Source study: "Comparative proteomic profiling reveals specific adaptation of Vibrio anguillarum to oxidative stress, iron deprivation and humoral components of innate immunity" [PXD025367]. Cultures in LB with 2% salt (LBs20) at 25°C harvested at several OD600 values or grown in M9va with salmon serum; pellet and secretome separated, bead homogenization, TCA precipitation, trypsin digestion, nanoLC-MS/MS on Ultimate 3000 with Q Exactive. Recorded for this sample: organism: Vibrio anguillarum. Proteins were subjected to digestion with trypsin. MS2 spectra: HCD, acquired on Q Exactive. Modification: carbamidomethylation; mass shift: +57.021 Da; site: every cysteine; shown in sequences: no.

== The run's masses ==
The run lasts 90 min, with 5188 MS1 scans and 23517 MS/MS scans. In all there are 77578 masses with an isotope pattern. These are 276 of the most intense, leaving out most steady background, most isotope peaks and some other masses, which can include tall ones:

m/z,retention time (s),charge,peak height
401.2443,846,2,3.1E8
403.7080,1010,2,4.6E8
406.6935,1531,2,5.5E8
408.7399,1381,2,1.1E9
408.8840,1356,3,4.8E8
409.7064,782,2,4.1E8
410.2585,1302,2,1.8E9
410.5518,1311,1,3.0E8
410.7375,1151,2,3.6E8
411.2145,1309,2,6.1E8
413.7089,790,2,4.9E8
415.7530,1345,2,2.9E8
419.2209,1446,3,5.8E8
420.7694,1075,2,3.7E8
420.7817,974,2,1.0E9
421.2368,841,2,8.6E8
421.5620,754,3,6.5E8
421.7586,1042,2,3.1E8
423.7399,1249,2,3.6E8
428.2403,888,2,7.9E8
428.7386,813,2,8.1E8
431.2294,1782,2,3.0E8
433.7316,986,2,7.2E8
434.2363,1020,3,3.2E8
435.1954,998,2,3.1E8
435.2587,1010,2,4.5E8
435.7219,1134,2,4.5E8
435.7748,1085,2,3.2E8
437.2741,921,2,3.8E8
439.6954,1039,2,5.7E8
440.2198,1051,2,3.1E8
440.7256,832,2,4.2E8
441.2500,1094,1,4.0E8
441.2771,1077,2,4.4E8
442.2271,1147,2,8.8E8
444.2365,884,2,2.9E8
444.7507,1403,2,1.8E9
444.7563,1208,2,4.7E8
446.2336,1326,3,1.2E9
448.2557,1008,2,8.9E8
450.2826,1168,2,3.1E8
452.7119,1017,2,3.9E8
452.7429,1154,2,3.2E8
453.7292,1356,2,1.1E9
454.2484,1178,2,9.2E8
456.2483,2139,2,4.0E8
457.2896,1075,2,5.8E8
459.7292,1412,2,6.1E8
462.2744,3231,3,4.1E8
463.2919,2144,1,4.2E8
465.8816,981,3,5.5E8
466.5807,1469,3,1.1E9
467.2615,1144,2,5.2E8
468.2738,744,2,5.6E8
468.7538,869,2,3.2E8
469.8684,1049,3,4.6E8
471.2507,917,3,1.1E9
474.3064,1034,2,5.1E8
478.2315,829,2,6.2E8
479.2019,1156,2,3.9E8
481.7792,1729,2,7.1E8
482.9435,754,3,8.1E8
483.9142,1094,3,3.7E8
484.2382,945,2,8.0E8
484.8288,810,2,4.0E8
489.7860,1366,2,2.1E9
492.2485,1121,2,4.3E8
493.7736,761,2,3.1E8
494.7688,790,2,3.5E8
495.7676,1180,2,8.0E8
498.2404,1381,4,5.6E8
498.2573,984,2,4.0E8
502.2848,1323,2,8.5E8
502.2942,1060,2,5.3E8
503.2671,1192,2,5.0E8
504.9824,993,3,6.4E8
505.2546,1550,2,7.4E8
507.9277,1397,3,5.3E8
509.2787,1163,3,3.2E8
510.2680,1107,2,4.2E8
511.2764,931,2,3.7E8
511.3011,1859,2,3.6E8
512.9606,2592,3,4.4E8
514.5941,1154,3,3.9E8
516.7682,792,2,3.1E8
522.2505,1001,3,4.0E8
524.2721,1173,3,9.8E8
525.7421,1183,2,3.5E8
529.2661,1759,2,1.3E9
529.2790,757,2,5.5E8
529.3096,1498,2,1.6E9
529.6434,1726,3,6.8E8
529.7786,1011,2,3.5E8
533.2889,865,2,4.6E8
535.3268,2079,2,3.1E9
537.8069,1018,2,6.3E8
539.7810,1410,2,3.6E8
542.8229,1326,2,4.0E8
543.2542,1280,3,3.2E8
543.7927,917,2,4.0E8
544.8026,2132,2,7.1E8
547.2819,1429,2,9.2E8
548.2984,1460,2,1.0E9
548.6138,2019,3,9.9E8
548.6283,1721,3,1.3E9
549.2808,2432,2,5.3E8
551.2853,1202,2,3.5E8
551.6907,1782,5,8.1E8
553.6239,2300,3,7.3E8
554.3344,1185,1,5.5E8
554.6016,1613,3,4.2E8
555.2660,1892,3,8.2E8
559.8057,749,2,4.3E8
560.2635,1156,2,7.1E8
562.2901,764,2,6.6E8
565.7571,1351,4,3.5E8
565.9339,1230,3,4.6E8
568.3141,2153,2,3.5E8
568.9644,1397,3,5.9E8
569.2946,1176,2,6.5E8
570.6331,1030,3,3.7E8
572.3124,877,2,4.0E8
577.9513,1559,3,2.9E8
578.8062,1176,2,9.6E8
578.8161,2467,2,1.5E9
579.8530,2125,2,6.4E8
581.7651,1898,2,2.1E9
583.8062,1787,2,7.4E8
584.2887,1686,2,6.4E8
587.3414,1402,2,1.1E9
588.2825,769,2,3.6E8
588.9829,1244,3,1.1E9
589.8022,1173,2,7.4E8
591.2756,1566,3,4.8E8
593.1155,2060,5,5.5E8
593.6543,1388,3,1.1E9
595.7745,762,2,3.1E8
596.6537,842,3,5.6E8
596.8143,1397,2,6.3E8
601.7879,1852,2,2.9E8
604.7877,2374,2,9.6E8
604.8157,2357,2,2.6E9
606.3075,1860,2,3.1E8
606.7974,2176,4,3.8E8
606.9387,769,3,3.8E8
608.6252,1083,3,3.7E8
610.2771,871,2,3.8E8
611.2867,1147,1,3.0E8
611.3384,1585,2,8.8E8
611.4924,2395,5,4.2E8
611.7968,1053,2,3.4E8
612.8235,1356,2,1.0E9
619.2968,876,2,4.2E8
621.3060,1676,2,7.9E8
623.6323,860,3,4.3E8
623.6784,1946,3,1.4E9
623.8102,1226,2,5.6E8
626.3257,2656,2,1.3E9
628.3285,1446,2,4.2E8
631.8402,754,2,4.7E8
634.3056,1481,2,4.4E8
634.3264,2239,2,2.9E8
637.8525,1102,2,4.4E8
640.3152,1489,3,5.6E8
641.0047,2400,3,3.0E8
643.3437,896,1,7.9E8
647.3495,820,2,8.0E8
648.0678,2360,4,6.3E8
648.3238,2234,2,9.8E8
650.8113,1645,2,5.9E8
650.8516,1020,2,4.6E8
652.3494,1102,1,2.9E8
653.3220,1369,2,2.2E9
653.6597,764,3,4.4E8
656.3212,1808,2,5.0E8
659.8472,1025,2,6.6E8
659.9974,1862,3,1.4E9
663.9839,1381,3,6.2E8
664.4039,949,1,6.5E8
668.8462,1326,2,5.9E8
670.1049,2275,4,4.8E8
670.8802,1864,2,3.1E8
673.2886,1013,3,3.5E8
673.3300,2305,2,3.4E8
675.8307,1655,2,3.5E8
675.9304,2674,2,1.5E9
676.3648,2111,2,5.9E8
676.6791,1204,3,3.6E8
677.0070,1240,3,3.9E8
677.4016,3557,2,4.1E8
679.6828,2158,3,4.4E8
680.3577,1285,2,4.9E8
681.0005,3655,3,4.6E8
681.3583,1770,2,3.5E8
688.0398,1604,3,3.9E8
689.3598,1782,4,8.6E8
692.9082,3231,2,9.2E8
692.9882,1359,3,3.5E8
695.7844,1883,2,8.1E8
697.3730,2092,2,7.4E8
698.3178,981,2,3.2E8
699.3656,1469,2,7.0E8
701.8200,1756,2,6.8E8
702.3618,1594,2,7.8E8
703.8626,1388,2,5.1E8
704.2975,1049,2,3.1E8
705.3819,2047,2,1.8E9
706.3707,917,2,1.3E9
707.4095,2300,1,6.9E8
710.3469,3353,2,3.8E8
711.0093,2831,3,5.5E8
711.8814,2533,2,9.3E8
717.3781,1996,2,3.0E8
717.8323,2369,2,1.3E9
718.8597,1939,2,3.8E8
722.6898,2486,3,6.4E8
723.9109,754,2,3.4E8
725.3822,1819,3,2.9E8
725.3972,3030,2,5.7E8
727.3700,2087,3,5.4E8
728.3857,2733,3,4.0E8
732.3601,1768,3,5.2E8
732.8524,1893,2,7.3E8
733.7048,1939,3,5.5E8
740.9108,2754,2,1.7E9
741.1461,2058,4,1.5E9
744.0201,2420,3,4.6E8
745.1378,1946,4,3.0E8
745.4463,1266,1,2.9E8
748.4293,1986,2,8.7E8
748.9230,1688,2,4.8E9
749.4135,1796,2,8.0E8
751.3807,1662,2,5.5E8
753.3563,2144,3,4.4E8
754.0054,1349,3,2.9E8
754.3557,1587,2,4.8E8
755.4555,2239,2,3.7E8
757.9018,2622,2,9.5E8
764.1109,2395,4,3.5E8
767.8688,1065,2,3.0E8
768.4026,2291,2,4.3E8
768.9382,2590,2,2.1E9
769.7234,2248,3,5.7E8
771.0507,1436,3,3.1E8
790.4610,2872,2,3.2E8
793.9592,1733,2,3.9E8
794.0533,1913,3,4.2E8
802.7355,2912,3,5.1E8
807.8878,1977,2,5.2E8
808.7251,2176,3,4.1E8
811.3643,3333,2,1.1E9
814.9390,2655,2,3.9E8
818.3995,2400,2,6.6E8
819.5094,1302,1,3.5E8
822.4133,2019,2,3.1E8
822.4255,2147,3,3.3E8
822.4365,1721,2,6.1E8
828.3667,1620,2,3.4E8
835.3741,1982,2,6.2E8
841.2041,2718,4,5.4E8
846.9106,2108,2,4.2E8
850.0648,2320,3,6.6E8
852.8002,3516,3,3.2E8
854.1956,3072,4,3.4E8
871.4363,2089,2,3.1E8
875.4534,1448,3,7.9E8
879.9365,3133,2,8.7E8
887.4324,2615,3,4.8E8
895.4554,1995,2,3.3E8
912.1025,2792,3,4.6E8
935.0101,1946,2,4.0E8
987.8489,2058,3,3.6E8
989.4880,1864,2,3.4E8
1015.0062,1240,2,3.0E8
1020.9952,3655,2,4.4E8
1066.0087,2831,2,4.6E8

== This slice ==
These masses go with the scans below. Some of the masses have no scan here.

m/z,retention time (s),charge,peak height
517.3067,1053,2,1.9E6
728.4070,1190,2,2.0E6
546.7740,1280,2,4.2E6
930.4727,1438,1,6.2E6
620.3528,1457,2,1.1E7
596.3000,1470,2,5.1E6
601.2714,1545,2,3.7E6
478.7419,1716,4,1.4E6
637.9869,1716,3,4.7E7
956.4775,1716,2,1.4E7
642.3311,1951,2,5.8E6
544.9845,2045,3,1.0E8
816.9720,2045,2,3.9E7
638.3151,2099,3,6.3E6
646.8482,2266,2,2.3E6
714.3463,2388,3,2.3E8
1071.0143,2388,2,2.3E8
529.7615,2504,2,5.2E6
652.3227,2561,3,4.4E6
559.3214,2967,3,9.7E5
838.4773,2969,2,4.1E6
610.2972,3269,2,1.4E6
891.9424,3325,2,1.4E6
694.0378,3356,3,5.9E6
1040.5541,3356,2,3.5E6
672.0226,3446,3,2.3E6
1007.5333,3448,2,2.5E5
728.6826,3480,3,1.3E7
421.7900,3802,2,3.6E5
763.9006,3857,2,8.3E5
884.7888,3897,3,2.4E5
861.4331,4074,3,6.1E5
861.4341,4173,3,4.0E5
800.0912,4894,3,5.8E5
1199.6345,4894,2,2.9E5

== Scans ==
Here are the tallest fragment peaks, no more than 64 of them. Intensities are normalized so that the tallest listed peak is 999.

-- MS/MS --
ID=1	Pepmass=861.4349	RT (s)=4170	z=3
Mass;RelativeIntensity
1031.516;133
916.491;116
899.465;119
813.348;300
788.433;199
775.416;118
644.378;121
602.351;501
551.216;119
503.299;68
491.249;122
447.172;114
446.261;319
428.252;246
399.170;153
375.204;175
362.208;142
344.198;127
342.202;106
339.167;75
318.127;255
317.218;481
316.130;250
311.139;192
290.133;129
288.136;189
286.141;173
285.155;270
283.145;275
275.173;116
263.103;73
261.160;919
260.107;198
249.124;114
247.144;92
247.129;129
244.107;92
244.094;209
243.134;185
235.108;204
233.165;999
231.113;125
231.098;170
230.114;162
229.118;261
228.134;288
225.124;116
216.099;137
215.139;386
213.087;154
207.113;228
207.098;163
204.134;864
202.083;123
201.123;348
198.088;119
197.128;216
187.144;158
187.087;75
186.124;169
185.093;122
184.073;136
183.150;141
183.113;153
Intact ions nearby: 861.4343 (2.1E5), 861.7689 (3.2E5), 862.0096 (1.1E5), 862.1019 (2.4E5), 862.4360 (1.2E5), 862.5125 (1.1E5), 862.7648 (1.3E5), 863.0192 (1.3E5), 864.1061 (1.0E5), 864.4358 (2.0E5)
Assigned peaks:
186.12 y2-H2O
204.13 y2
233.17 a2
261.16 b2
285.16 internal VQG
286.14 internal GVE
288.14 internal GVM
317.22 y3
342.20 internal VEL
375.20 internal FVQ
428.25 y4-H2O
446.26 y4
447.17 internal MWE
602.35 y6
644.38 b6
775.42 b7
788.43 y7
899.47 y8-NH3
916.49 y8
1031.52 y9
Interpretation: IFVQGVMWEINSFDQWGVELGK (90%)

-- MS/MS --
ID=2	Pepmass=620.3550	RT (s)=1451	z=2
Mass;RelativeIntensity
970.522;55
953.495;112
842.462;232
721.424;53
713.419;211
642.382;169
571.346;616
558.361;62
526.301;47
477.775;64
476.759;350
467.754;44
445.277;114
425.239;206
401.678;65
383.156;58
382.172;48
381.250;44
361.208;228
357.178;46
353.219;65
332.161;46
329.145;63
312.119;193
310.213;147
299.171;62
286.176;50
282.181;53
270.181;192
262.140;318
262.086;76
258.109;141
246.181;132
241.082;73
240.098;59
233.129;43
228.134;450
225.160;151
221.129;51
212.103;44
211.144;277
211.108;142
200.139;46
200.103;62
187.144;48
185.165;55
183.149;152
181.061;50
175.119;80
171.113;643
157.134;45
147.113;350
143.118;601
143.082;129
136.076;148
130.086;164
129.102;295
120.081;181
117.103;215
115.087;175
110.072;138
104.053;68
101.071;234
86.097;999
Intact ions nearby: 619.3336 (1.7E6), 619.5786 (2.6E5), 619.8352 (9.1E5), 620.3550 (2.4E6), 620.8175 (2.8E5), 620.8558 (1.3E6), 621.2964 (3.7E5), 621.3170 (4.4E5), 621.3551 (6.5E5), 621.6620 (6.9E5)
Assigned peaks:
86.10 immonium L/I
101.07 immonium Q
115.09 internal AA-CO
129.10 y1-H2O
130.09 y1-NH3
143.08 internal AA
143.12 a2
147.11 y1
171.11 b2
183.15 internal PL-CO
200.14 internal VQ-CO
211.14 internal PL
228.13 internal VQ
240.10 internal QE-H2O
258.11 internal QE
262.14 y2
270.18 b3
282.18 internal APL
310.21 internal PLV
329.15 internal QEA
353.22 internal AAPL
357.18 internal VQE
361.21 y3
381.25 internal APLV
425.24 internal PLVD
476.76 y9-H2O^2+
571.35 y5
642.38 y6
713.42 y7
842.46 y8
953.50 y9-NH3
970.52 y9
Interpretation: GLVQEAAPLVDK (99%)

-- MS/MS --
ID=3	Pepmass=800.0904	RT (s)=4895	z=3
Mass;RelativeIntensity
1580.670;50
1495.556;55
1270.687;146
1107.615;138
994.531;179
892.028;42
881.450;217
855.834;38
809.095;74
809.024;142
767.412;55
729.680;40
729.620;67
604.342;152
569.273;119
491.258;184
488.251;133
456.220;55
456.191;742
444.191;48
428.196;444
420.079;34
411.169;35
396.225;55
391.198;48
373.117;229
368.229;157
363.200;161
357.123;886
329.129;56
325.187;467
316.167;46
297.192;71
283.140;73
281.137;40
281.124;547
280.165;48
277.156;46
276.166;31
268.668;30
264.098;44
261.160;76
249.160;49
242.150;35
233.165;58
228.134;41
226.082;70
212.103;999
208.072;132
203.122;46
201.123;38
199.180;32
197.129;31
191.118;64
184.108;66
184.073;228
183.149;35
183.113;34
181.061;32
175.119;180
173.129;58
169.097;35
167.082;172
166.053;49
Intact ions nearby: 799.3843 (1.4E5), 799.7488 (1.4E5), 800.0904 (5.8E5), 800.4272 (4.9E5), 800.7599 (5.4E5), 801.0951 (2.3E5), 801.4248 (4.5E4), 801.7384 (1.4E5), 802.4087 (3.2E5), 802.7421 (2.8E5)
Assigned peaks:
175.12 y1
226.08 b2-NH3
276.17 y2
283.14 internal APN
316.17 internal FAP
325.19 internal PNI
357.12 b3-NH3
363.20 y3
391.20 internal NIY
396.23 internal APNI
456.19 b4-NH3
488.25 internal PNIY
491.26 y4
569.27 b5-NH3
604.34 y5
767.41 y6
881.45 y7
994.53 y8
1107.62 y9
1270.69 y10
Interpretation: QNMVLFAPNIYILNYLQSTR (99%)

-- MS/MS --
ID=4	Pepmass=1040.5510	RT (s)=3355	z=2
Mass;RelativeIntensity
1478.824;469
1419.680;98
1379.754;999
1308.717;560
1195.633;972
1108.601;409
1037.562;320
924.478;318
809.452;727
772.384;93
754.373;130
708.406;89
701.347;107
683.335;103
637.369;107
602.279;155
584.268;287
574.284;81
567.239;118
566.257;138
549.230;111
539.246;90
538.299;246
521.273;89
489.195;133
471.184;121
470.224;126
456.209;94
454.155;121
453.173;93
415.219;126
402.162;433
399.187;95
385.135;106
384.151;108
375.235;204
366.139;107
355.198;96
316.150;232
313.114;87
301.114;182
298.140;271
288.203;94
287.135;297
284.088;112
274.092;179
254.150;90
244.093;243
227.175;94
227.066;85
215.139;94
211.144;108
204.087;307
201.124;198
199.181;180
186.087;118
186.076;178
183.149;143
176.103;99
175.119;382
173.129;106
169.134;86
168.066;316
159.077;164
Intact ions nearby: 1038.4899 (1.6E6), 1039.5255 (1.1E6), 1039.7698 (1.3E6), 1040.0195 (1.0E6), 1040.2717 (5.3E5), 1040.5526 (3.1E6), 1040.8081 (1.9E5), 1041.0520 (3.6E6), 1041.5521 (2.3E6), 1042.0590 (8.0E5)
Assigned peaks:
159.08 b2
173.13 internal SL-CO
175.12 y1
186.09 internal GQ
201.12 internal SL
244.09 internal QD
287.14 b3
288.20 y2
298.14 internal DSL-H2O
301.11 internal GQD
316.15 internal DSL
375.24 y3
384.15 b4-H2O
385.14 b4-NH3
402.16 b4
415.22 internal DSLV
471.18 b5-H2O
489.20 b5
521.27 y4-NH3
538.30 y4
574.28 a6
584.27 b6-H2O
602.28 b6
637.37 y5
683.34 b7-H2O
701.35 b7
708.41 y6
754.37 b8-H2O
772.38 b8
809.45 y7
924.48 y8
1037.56 y9
1108.60 y10
1195.63 y11
1308.72 y12
1379.75 y13
1478.82 y14
Interpretation: TGQDSLVALSAIDTAVYSLR (99%)

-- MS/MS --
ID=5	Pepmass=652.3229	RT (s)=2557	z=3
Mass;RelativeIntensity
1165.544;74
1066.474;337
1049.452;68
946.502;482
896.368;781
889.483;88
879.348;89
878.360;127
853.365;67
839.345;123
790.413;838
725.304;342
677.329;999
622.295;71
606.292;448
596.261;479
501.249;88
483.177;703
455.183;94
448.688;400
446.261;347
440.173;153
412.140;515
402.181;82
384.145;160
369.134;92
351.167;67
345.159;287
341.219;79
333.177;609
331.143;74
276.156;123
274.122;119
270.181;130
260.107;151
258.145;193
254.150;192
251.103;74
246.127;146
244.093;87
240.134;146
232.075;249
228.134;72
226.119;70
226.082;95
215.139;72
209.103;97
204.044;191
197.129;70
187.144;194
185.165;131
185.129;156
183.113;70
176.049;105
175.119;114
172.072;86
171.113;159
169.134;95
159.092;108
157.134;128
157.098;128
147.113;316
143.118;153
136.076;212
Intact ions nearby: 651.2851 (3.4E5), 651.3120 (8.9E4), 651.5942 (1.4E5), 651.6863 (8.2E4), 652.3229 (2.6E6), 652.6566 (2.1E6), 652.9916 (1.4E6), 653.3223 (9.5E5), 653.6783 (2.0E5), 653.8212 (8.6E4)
Assigned peaks:
143.12 internal GL-CO
147.11 y1
157.10 internal GV
157.13 internal AL-CO
171.11 internal GL
172.07 internal NG
176.05 a1
185.13 internal AL
204.04 b1
209.10 internal AH
226.08 internal EN-H2O
228.13 internal GLG
232.08 internal AC
244.09 internal EN
246.13 internal CI-CO
258.15 y2-H2O
270.18 internal LGV
274.12 internal CI
276.16 y2
331.14 internal CIG
333.18 y3
341.22 internal GVIA
345.16 internal IAC
384.15 a3
402.18 internal ACIG
412.14 b3
440.17 b8-NH3^2+
446.26 y4
448.69 b8^2+
455.18 a4
483.18 b4
596.26 b5
606.29 y5
677.33 y6
725.30 b6
790.41 y7
839.35 b7
878.36 b8-H2O
879.35 b8-NH3
889.48 y8
896.37 b8
946.50 y9
1049.45 b10-NH3
1066.47 b10
1165.54 b11
Interpretation: (carb)-CAHALENGLGVIACIGEK (80%)

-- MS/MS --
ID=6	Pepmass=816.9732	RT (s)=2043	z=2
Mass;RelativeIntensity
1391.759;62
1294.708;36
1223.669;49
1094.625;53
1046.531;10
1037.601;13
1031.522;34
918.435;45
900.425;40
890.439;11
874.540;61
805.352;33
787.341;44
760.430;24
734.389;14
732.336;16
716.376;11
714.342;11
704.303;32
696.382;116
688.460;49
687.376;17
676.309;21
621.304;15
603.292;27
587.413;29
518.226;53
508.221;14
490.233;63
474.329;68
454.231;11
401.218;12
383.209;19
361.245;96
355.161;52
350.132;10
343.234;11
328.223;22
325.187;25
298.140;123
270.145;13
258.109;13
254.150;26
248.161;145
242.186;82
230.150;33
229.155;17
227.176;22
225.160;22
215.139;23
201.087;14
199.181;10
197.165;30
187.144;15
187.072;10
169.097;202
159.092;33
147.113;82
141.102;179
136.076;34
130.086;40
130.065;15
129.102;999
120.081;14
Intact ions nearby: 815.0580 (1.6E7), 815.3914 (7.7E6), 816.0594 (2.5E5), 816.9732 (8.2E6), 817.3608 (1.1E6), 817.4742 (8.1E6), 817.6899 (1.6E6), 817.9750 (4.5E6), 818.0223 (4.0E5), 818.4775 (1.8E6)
Assigned peaks:
129.10 y1-H2O
130.09 y1-NH3
136.08 immonium Y
147.11 y1
159.09 immonium W
225.16 b2-NH3
230.15 y2-H2O
242.19 b2
248.16 y2
258.11 internal AEG
298.14 internal PAE
328.22 internal TII
343.23 y3-H2O
350.13 internal EGY
355.16 internal PAEG
361.25 y3
383.21 internal WTI-H2O
401.22 internal WTI
474.33 y4
508.22 internal GYWT
518.23 internal PAEGY
587.41 y5
687.38 y12-H2O^2+
688.46 y6
696.38 y12^2+
704.30 internal PAEGYW
760.43 y13^2+
874.54 y7
1037.60 y8
1046.53 b9
1094.63 y9
1223.67 y10
1294.71 y11
1391.76 y12
Interpretation: LKPAEGYWTIILTK (99%)

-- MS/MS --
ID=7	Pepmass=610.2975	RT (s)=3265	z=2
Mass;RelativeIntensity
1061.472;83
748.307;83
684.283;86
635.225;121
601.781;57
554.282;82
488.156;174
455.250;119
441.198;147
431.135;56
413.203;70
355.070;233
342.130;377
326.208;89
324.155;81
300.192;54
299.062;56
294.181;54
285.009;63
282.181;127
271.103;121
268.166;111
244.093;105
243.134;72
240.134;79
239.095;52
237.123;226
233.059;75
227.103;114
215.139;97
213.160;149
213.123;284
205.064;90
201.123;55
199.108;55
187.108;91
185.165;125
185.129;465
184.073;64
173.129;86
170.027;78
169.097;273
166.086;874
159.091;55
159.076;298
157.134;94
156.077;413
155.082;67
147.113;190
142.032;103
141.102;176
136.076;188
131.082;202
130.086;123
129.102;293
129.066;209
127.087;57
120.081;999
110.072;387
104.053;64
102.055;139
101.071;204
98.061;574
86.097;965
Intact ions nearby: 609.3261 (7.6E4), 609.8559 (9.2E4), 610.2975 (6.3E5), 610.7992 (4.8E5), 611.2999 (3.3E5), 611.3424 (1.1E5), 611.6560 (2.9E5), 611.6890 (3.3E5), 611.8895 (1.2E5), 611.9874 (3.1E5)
Assigned peaks:
86.10 immonium L/I
101.07 a2
102.06 immonium E
120.08 immonium F
129.07 b2
166.09 y1
237.12 y2
244.09 b3
282.18 internal IVS-H2O
300.19 internal IVS
324.16 y3
342.13 internal DPE
441.20 internal PEDV
554.28 internal PEDVI
601.78 precursor-NH3^2+
684.28 b7
Interpretation: GADPEDVIVSAF (99%)

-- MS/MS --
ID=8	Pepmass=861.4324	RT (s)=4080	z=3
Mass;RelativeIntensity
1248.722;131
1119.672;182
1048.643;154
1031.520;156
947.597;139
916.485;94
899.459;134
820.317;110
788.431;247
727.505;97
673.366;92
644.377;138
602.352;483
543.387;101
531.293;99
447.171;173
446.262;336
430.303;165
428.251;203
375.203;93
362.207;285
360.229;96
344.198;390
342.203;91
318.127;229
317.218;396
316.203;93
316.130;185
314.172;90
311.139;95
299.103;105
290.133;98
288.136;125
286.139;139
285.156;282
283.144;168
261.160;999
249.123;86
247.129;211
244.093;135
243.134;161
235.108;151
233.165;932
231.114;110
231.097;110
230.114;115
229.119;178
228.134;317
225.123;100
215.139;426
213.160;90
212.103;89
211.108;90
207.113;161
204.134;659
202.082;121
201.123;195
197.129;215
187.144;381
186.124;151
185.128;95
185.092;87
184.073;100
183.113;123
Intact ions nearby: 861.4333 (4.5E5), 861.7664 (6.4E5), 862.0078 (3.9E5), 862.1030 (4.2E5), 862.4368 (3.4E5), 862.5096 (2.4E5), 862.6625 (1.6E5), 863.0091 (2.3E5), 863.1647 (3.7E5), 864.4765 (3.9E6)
The same precursor as scan 1, but 2 min earlier. Recurring here: that scan's b6, y2, y3, y4, y6, y7, y8 and y9.
Assigned peaks:
186.12 y2-H2O
204.13 y2
233.17 a2
261.16 b2
285.16 internal VQG
286.14 internal GVE
288.14 internal GVM
317.22 y3
342.20 internal VEL
360.23 b3
375.20 internal FVQ
428.25 y4-H2O
446.26 y4
447.17 internal MWE
602.35 y6
644.38 b6
788.43 y7
899.46 y8-NH3
916.49 y8
1031.52 y9
Interpretation: IFVQGVMWEINSFDQWGVELGK (90%)

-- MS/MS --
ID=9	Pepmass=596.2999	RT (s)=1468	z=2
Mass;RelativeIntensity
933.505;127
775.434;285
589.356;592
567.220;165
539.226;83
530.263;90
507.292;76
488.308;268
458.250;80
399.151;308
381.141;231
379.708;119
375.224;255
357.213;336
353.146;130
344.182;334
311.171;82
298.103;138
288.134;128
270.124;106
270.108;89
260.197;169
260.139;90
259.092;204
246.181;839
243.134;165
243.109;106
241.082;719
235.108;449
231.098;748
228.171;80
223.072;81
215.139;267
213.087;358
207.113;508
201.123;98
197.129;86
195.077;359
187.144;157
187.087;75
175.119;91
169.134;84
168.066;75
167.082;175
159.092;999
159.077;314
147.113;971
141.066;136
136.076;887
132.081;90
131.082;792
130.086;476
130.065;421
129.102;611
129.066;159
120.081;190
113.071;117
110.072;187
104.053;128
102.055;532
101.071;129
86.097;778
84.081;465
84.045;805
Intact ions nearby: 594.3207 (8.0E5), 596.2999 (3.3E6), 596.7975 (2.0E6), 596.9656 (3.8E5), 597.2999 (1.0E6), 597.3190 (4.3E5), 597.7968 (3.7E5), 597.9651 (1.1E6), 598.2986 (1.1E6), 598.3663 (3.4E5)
Assigned peaks:
84.05 immonium E-H2O
84.08 immonium K-NH3
86.10 immonium L/I
102.06 a1
129.10 y1-H2O
130.09 y1-NH3
131.08 internal GT-CO
141.07 internal GT-H2O
147.11 y1
159.08 internal GT
159.09 immonium W
187.14 internal TI-CO
197.13 internal TI-H2O
215.14 internal TI
228.17 y2-H2O
231.10 a2
241.08 b2-H2O
243.13 internal IE
246.18 y2
259.09 b2
260.14 internal TW-CO
270.12 internal TW-H2O
288.13 internal TW
298.10 b3-H2O
344.18 internal TIE
357.21 y3-H2O
375.22 y3
379.71 y6-NH3^2+
399.15 b4-H2O
458.25 y8-H2O^2+
488.31 y4
530.26 internal WTIE
589.36 y5
775.43 y6
933.51 y8
Interpretation: EEGTWTIEVK (50%); EEGTWTLEVK (50%)
Mass alone cannot separate the I and L versions.

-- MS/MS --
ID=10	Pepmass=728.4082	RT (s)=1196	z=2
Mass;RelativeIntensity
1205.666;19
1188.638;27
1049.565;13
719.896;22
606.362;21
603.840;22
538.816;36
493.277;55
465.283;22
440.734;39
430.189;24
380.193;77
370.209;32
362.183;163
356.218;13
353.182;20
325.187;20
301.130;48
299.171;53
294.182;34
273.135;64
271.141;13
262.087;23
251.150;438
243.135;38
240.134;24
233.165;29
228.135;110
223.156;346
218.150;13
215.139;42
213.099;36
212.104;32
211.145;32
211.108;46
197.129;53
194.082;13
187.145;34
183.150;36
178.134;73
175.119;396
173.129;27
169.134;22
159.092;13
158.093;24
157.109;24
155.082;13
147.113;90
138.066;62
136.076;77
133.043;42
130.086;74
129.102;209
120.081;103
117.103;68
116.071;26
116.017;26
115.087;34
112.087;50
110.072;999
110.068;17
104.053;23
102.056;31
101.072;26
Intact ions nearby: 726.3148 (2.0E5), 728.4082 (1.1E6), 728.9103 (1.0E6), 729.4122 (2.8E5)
Assigned peaks:
102.06 immonium E
110.07 immonium H
112.09 immonium R-NH3
136.08 immonium Y
157.11 y1-H2O
158.09 y1-NH3
175.12 y1
215.14 internal LE-CO
223.16 a2
228.14 internal IN
243.14 internal LE
251.15 b2
356.22 internal LEI
362.18 b3-H2O
380.19 b3
440.73 b7-H2O^2+
465.28 a4
493.28 b4
538.82 y8^2+
606.36 b5
719.90 precursor-NH3^2+
1188.64 y9-NH3
1205.67 y9
Interpretation: HLEIIYEINRR (99%)

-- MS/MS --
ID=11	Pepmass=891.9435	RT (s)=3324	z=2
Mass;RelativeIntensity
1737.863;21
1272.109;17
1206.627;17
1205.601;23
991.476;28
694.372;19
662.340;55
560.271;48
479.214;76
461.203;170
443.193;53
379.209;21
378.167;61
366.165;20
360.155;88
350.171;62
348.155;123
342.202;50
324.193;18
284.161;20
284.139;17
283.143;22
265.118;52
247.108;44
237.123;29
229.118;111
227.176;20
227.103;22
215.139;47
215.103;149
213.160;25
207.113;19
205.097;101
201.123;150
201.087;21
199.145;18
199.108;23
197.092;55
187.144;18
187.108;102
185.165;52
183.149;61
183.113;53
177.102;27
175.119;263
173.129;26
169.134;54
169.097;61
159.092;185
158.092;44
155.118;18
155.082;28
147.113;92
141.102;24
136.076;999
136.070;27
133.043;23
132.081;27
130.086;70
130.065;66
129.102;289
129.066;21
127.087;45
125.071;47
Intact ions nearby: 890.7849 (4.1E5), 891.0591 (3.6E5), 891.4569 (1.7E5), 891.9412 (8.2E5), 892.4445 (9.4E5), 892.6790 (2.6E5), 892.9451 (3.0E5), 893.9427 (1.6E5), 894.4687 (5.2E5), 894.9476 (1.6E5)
Assigned peaks:
136.08 immonium Y
141.10 internal AP-CO
158.09 y1-NH3
159.09 immonium W
169.10 internal AP
173.13 internal TV-CO
175.12 y1
177.10 internal GF-CO
183.11 internal TV-H2O
187.11 a2
187.14 internal TL-CO
197.09 b2-H2O
201.12 internal TV
205.10 internal GF
215.10 b2
215.14 internal TL
237.12 internal TY-CO
247.11 internal TY-H2O
265.12 internal TY
284.14 internal PW
348.16 internal TYT-H2O
350.17 a3
360.16 b3-H2O
366.17 internal TYT
378.17 b3
379.21 y3
461.20 b4-H2O
479.21 b4
560.27 b5-H2O
662.34 y5
991.48 y9
1205.60 y11
Interpretation: (ac)-ATYTVTLNGSAPWGFR (85%)

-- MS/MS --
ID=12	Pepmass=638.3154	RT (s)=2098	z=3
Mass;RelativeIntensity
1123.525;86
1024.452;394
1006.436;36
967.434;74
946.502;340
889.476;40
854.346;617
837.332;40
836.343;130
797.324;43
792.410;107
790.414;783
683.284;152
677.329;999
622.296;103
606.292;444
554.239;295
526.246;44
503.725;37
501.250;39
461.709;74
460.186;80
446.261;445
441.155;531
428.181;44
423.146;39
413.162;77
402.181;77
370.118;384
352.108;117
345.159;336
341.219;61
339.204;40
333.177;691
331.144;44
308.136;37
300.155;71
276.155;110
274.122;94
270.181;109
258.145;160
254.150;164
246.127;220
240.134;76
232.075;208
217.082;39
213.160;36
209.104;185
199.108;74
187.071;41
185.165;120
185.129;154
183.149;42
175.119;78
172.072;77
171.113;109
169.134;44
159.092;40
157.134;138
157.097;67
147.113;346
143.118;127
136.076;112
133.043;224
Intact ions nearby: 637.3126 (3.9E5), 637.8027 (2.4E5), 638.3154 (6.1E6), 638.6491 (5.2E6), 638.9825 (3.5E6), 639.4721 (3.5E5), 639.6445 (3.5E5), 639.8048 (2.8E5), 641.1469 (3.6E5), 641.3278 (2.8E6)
Assigned peaks: none made
Interpretation: not identified

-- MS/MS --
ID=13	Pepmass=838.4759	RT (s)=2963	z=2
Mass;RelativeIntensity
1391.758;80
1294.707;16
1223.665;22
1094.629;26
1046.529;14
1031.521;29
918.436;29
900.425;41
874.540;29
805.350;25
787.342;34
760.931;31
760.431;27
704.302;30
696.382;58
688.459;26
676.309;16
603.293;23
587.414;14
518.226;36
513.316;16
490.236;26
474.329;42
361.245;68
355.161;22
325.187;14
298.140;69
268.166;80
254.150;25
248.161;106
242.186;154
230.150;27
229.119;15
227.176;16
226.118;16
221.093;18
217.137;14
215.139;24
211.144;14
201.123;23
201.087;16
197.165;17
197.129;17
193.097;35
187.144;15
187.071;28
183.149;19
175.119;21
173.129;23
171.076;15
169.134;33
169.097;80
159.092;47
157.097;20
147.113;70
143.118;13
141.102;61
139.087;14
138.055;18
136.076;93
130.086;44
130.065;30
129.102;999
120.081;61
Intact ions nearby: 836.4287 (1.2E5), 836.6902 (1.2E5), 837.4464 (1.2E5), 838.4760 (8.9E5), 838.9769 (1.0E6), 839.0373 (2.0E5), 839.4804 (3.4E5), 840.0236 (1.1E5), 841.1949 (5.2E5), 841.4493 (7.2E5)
Relative to scan 6, this peptide measures about 43.01 Da heavier. The peaks in common include that scan's y6, y7, y9, y10, y11, y12, y12^2+ and y13^2+.
Assigned peaks:
129.10 a1
130.09 y1-NH3
136.08 immonium Y
141.10 internal PA-CO
147.11 y1
157.10 b1
159.09 immonium W
169.10 internal PA
187.07 internal EG
187.14 internal TI-CO
193.10 internal GY-CO
197.13 internal TI-H2O
201.09 internal AE
215.14 internal TI
221.09 internal GY
227.18 internal II
230.15 y2-H2O
248.16 y2
268.17 b2-NH3
298.14 internal PAE
355.16 internal PAEG
361.25 y3
474.33 y4
518.23 internal PAEGY
587.41 y5
688.46 y6
696.38 y12^2+
704.30 internal PAEGYW
760.43 y13^2+
760.93 y13^2+ 13C
874.54 y7
1094.63 y9
1223.67 y10
1294.71 y11
1391.76 y12
Interpretation: (carb)-LKPAEGYWTIILTK (90%)

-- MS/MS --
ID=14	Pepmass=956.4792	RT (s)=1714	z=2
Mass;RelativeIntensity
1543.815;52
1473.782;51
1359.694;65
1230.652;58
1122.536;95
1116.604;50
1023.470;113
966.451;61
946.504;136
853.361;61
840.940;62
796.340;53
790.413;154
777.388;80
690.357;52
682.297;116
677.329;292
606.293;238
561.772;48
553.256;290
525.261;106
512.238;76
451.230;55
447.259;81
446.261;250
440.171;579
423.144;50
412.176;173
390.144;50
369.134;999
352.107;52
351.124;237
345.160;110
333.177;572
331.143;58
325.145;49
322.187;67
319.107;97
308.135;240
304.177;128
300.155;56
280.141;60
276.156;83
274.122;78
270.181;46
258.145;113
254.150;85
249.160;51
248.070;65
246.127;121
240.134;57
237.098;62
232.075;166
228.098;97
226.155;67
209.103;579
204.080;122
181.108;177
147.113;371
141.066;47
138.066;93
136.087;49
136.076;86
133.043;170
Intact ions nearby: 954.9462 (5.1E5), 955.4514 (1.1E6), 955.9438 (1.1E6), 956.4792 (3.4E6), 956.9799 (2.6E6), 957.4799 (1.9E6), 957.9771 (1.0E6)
Assigned peaks:
133.04 a1
147.11 y1
181.11 internal AH-CO
204.08 a2
209.10 internal AH
232.08 b2
246.13 internal CI-CO
258.15 y2-H2O
270.18 internal LGV
274.12 internal CI
276.16 y2
280.14 internal AHA
300.16 internal IGE
322.19 internal HAL
331.14 internal CIG
333.18 y3
345.16 internal IAC
351.12 b3-H2O
369.13 b3
412.18 a4
440.17 b4
446.26 y4
451.23 internal HALE
512.24 b10^2+
525.26 a5
553.26 b5
561.77 b11^2+
606.29 y5
677.33 y6
682.30 b6
790.41 y7
796.34 b7
840.94 y16^2+
853.36 b8
946.50 y9
966.45 b9
1023.47 b10
1116.60 y11
1122.54 b11
1230.65 y12
1359.69 y13
1543.82 y15
Interpretation: CAHALENGLGVIACIGEK (99%)

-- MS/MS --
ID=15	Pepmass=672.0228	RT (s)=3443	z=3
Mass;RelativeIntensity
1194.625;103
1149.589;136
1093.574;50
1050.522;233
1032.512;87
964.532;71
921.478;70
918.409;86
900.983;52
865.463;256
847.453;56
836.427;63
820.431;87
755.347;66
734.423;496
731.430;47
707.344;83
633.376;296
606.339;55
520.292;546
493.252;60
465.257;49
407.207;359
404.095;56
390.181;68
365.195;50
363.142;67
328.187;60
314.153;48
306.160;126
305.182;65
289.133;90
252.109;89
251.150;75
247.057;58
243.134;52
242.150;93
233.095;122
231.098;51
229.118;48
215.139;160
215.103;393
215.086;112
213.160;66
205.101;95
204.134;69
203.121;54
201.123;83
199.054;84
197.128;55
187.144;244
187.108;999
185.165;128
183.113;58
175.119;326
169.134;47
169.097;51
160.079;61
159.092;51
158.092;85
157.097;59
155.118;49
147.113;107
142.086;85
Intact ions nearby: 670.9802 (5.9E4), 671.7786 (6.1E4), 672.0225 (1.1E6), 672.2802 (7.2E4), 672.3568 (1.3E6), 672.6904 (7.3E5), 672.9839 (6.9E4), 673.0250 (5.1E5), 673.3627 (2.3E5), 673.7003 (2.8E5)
Assigned peaks:
158.09 y1-NH3
175.12 y1
185.17 internal VI-CO
187.11 a2
187.14 internal LT-CO
197.13 internal LT-H2O
201.12 internal EV-CO
205.10 internal MT-CO
213.16 internal VI
215.09 internal MT-H2O
215.10 b2
215.14 internal LT
229.12 internal EV
231.10 internal TE
233.10 internal MT
242.15 internal IQ
251.15 internal HL
252.11 internal NH
289.13 y2-NH3
306.16 y2
328.19 b3
365.20 internal NHL
390.18 y3-NH3
407.21 y3
493.25 internal IQNH
520.29 y4
633.38 y5
707.34 b6
734.42 y6
820.43 b7
847.45 y7-H2O
865.46 y7
921.48 b8
964.53 y8
1032.51 b9-H2O
1050.52 b9
1093.57 y9
1149.59 b10
1194.63 y10
Interpretation: DVIQNHLTEVMTLLTMR (99%)

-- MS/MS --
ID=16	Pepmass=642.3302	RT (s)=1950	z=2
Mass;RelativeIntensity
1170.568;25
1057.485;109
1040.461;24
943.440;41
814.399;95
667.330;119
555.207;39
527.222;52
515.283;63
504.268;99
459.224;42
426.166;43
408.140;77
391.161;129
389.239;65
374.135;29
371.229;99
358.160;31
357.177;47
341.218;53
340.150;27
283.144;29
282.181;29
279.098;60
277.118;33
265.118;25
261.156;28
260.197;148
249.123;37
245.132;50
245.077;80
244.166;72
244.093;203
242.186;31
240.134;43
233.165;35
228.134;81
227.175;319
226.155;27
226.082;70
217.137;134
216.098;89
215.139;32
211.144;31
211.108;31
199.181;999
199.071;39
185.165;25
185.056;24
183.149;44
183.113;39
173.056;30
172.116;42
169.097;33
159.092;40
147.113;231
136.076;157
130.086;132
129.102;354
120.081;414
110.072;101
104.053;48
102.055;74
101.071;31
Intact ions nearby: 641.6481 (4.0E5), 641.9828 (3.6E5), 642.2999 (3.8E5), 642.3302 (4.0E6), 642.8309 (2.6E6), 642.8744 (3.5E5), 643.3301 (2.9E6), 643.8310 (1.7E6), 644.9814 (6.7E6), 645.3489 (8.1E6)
Assigned peaks:
102.06 immonium E
120.08 immonium F
129.10 y1-H2O
130.09 y1-NH3
136.08 immonium Y
147.11 y1
199.18 a2
216.10 internal NE-CO
226.08 internal NE-H2O
227.18 b2
228.13 internal LN
242.19 y2-H2O
244.09 internal NE
245.08 internal N(deam)E
249.12 internal EF-CO
260.20 y2
277.12 internal EF
279.10 internal YN(deam)
340.15 internal N(deam)EL-H2O
341.22 b3
357.18 internal LNE
358.16 internal N(deam)EL
371.23 y3-H2O
389.24 y3
391.16 internal NEF
408.14 internal YN(deam)E
426.17 internal FYN(deam)
504.27 y4
555.21 internal EFYN(deam)
667.33 y5
814.40 y6
943.44 y7
1040.46 y8-NH3
1057.49 y8
1170.57 y9
Interpretation: ILNEFYN(deam)ELK (99%)

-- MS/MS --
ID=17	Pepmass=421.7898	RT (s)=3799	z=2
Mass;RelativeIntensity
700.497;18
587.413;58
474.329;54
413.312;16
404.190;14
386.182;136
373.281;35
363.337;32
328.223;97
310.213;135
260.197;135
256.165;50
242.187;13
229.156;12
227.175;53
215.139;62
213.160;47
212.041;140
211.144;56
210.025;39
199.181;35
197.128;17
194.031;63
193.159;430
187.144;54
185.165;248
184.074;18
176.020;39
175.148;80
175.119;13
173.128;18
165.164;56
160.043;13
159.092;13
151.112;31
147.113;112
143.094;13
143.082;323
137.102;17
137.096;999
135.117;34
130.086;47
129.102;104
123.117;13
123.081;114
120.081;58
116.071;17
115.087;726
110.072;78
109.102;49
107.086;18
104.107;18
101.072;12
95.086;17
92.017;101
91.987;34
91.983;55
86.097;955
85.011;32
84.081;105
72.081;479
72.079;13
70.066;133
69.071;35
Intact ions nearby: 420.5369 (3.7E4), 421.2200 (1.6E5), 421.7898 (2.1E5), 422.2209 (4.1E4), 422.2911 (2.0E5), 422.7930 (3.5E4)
Assigned peaks: none made
Interpretation: no reliable match

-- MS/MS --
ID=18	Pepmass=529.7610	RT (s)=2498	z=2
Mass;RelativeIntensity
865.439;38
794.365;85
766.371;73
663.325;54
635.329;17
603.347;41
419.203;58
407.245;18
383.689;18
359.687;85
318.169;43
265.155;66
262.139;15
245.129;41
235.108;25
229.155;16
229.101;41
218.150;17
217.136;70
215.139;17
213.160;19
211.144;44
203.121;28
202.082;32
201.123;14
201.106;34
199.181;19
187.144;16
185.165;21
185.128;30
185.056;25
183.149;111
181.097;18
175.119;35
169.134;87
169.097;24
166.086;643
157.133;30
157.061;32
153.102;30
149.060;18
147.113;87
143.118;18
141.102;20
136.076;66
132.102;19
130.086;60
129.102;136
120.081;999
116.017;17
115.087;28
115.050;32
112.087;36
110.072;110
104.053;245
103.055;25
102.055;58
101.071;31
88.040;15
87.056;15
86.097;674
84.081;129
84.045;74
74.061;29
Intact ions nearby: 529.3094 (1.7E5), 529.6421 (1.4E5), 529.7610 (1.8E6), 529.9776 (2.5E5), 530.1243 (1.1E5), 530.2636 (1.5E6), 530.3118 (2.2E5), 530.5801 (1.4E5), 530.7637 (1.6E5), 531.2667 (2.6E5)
Assigned peaks:
88.04 immonium D
104.05 immonium M
112.09 immonium R-NH3
120.08 immonium F
166.09 y1
235.11 a2
245.13 internal PF
265.16 y2
419.20 b3
635.33 a5
663.33 b5
766.37 a6
794.37 b6
Interpretation: FDRPFMVF (90%)

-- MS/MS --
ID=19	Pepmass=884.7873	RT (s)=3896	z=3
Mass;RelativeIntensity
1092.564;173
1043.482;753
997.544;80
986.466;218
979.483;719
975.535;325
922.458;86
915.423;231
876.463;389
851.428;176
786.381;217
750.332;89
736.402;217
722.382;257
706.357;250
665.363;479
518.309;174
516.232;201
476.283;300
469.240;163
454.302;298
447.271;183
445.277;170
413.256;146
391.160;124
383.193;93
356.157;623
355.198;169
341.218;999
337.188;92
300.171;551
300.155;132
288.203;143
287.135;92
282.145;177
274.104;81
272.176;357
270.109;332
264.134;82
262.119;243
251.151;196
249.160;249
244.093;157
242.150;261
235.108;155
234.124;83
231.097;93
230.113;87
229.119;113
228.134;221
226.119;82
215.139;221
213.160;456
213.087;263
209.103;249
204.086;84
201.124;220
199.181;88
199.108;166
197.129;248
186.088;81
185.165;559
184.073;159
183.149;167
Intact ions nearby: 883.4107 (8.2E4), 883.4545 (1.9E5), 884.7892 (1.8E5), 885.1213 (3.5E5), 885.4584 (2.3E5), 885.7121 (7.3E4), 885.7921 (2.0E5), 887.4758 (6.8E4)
Assigned peaks:
226.12 y4-H2O^2+
272.18 a2
300.17 b2
356.16 y3
413.26 b3
469.24 y4
665.36 y6
736.40 y7
997.54 b8
Interpretation: WLILNTQQPDGIFNEFAPVIHAE (90%)

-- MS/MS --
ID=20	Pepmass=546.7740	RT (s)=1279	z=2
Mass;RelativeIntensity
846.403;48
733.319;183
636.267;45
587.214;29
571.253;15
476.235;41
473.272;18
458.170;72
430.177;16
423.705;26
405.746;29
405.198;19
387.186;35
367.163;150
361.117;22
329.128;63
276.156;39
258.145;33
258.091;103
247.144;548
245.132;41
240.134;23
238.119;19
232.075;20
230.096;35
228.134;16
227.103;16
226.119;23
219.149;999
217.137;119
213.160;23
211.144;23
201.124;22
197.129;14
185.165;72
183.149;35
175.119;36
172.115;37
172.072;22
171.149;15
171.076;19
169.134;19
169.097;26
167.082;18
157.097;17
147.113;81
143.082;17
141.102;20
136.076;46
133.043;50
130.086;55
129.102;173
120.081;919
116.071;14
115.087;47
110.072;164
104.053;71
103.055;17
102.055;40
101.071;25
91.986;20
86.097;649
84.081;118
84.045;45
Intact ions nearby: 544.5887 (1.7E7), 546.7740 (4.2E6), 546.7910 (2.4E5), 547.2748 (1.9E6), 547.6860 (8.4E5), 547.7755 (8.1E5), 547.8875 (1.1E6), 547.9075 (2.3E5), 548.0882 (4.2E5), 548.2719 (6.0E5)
Assigned peaks:
84.05 immonium E-H2O
84.08 immonium K-NH3
86.10 immonium L/I
102.06 immonium E
120.08 immonium F
129.10 y1-H2O
130.09 y1-NH3
133.04 immonium C(cam)
147.11 y1
183.15 internal LP-CO
185.17 internal VL-CO
211.14 internal LP
213.16 internal VL
219.15 a2
230.10 internal PC-CO
232.08 internal CA
247.14 b2
258.09 internal PC
258.15 y2-H2O
276.16 y2
329.13 internal PCA
361.12 internal CAE
367.16 y6^2+
387.19 y3-H2O
405.20 y3
423.71 y7^2+
458.17 internal PCAE
476.24 y4
587.21 internal PCAEE
636.27 y5
733.32 y6
846.40 y7
Interpretation: FVLPCAEEK (99%)

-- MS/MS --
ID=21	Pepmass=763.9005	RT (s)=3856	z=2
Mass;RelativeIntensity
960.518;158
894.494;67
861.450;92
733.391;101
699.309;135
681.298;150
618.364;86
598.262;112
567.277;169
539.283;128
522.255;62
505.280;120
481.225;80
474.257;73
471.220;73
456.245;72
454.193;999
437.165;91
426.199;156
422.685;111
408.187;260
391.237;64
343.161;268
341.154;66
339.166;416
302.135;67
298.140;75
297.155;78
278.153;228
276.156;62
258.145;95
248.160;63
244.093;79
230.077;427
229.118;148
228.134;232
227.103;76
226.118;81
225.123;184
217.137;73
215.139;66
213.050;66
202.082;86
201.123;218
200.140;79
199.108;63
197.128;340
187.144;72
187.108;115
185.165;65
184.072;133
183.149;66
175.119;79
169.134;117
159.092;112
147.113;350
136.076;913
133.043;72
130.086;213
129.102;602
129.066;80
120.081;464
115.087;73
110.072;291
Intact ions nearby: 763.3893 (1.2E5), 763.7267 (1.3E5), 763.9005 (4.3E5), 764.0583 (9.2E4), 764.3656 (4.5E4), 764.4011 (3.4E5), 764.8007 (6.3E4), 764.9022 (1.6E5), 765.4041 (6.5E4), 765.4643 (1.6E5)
Assigned peaks:
129.10 y1-H2O
130.09 y1-NH3
147.11 y1
197.13 a2
225.12 b2
278.15 y2
339.17 b3
343.16 internal IND
391.24 y3
426.20 a4
437.17 b4-NH3
454.19 b4
456.25 internal INDI
471.22 internal QDLN
505.28 y4
539.28 a5
567.28 b5
618.36 y5
733.39 y6
861.45 y7
960.52 y8
Interpretation: (pyro)-QINDIVQDLNIMK (99%)

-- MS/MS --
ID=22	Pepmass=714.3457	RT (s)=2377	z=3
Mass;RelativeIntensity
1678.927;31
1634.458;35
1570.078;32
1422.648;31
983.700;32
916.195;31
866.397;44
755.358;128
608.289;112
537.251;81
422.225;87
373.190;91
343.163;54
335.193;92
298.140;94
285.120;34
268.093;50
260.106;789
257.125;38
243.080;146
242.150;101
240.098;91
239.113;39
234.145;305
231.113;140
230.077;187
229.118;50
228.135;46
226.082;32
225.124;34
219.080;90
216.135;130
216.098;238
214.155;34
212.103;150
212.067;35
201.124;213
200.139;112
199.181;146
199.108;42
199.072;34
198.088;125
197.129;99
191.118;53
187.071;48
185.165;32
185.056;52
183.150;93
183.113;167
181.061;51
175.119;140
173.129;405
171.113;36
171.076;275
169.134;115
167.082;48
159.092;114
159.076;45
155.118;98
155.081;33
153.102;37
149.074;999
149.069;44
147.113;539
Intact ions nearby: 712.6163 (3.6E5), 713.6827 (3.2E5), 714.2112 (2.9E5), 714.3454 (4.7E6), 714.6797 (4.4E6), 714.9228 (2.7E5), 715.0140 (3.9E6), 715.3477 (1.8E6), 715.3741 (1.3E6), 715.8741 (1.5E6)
Assigned peaks:
147.11 y1
216.14 y2-H2O
234.15 y2
243.08 b2-NH3
260.11 b2
335.19 y3
343.16 internal LDN
373.19 b3
422.23 y4
537.25 y5
608.29 y6
755.36 y7
866.40 y8-NH3
Interpretation: MQLSQSLDNLQQFADSTSK (99%)

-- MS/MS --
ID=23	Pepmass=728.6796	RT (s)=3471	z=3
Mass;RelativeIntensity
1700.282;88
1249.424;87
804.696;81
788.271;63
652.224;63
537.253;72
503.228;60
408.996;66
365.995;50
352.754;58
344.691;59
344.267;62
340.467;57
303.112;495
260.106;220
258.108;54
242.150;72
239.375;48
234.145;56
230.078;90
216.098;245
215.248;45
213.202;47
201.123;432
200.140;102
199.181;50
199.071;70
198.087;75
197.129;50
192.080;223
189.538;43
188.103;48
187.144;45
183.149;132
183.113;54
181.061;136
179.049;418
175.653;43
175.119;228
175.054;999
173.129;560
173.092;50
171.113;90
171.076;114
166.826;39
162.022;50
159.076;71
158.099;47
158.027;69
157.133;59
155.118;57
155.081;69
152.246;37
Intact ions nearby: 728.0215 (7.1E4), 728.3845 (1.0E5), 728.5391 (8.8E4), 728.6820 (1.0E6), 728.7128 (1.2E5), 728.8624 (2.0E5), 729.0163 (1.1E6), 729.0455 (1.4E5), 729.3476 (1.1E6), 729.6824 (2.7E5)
Assigned peaks:
175.05 b1
234.15 y2
303.11 b2
503.23 b4
537.25 y5
Interpretation: (carb)-MQLSQSLDNLQQFADSTSK (40%)

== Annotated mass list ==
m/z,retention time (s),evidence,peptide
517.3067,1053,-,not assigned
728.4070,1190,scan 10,HLEIIYEINRR
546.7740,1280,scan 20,FVLPCAEEK
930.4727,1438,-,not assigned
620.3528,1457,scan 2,GLVQEAAPLVDK
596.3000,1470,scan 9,EEGTWTIEVK (I or L uncertain)
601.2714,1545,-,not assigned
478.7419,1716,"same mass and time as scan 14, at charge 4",CAHALENGLGVIACIGEK
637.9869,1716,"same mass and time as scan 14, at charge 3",CAHALENGLGVIACIGEK
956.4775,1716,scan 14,CAHALENGLGVIACIGEK
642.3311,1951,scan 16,ILNEFYN(deam)ELK
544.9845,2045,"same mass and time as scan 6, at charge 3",LKPAEGYWTIILTK
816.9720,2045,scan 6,LKPAEGYWTIILTK
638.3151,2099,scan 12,not assigned
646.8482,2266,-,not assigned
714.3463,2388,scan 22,MQLSQSLDNLQQFADSTSK
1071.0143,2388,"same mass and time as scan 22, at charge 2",MQLSQSLDNLQQFADSTSK
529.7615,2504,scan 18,FDRPFMVF
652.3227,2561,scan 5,(carb)-CAHALENGLGVIACIGEK (uncertain)
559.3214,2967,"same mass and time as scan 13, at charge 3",(carb)-LKPAEGYWTIILTK
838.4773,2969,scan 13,(carb)-LKPAEGYWTIILTK
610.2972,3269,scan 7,GADPEDVIVSAF
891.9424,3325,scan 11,(ac)-ATYTVTLNGSAPWGFR
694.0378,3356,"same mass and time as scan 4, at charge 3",TGQDSLVALSAIDTAVYSLR
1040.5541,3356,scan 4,TGQDSLVALSAIDTAVYSLR
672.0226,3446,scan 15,DVIQNHLTEVMTLLTMR
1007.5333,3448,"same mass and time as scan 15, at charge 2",DVIQNHLTEVMTLLTMR
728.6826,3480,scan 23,(carb)-MQLSQSLDNLQQFADSTSK (only a guess)
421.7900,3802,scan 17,not assigned
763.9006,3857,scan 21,(pyro)-QINDIVQDLNIMK
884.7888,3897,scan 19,WLILNTQQPDGIFNEFAPVIHAE
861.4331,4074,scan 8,IFVQGVMWEINSFDQWGVELGK
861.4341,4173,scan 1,IFVQGVMWEINSFDQWGVELGK
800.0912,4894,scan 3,QNMVLFAPNIYILNYLQSTR
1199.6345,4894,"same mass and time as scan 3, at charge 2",QNMVLFAPNIYILNYLQSTR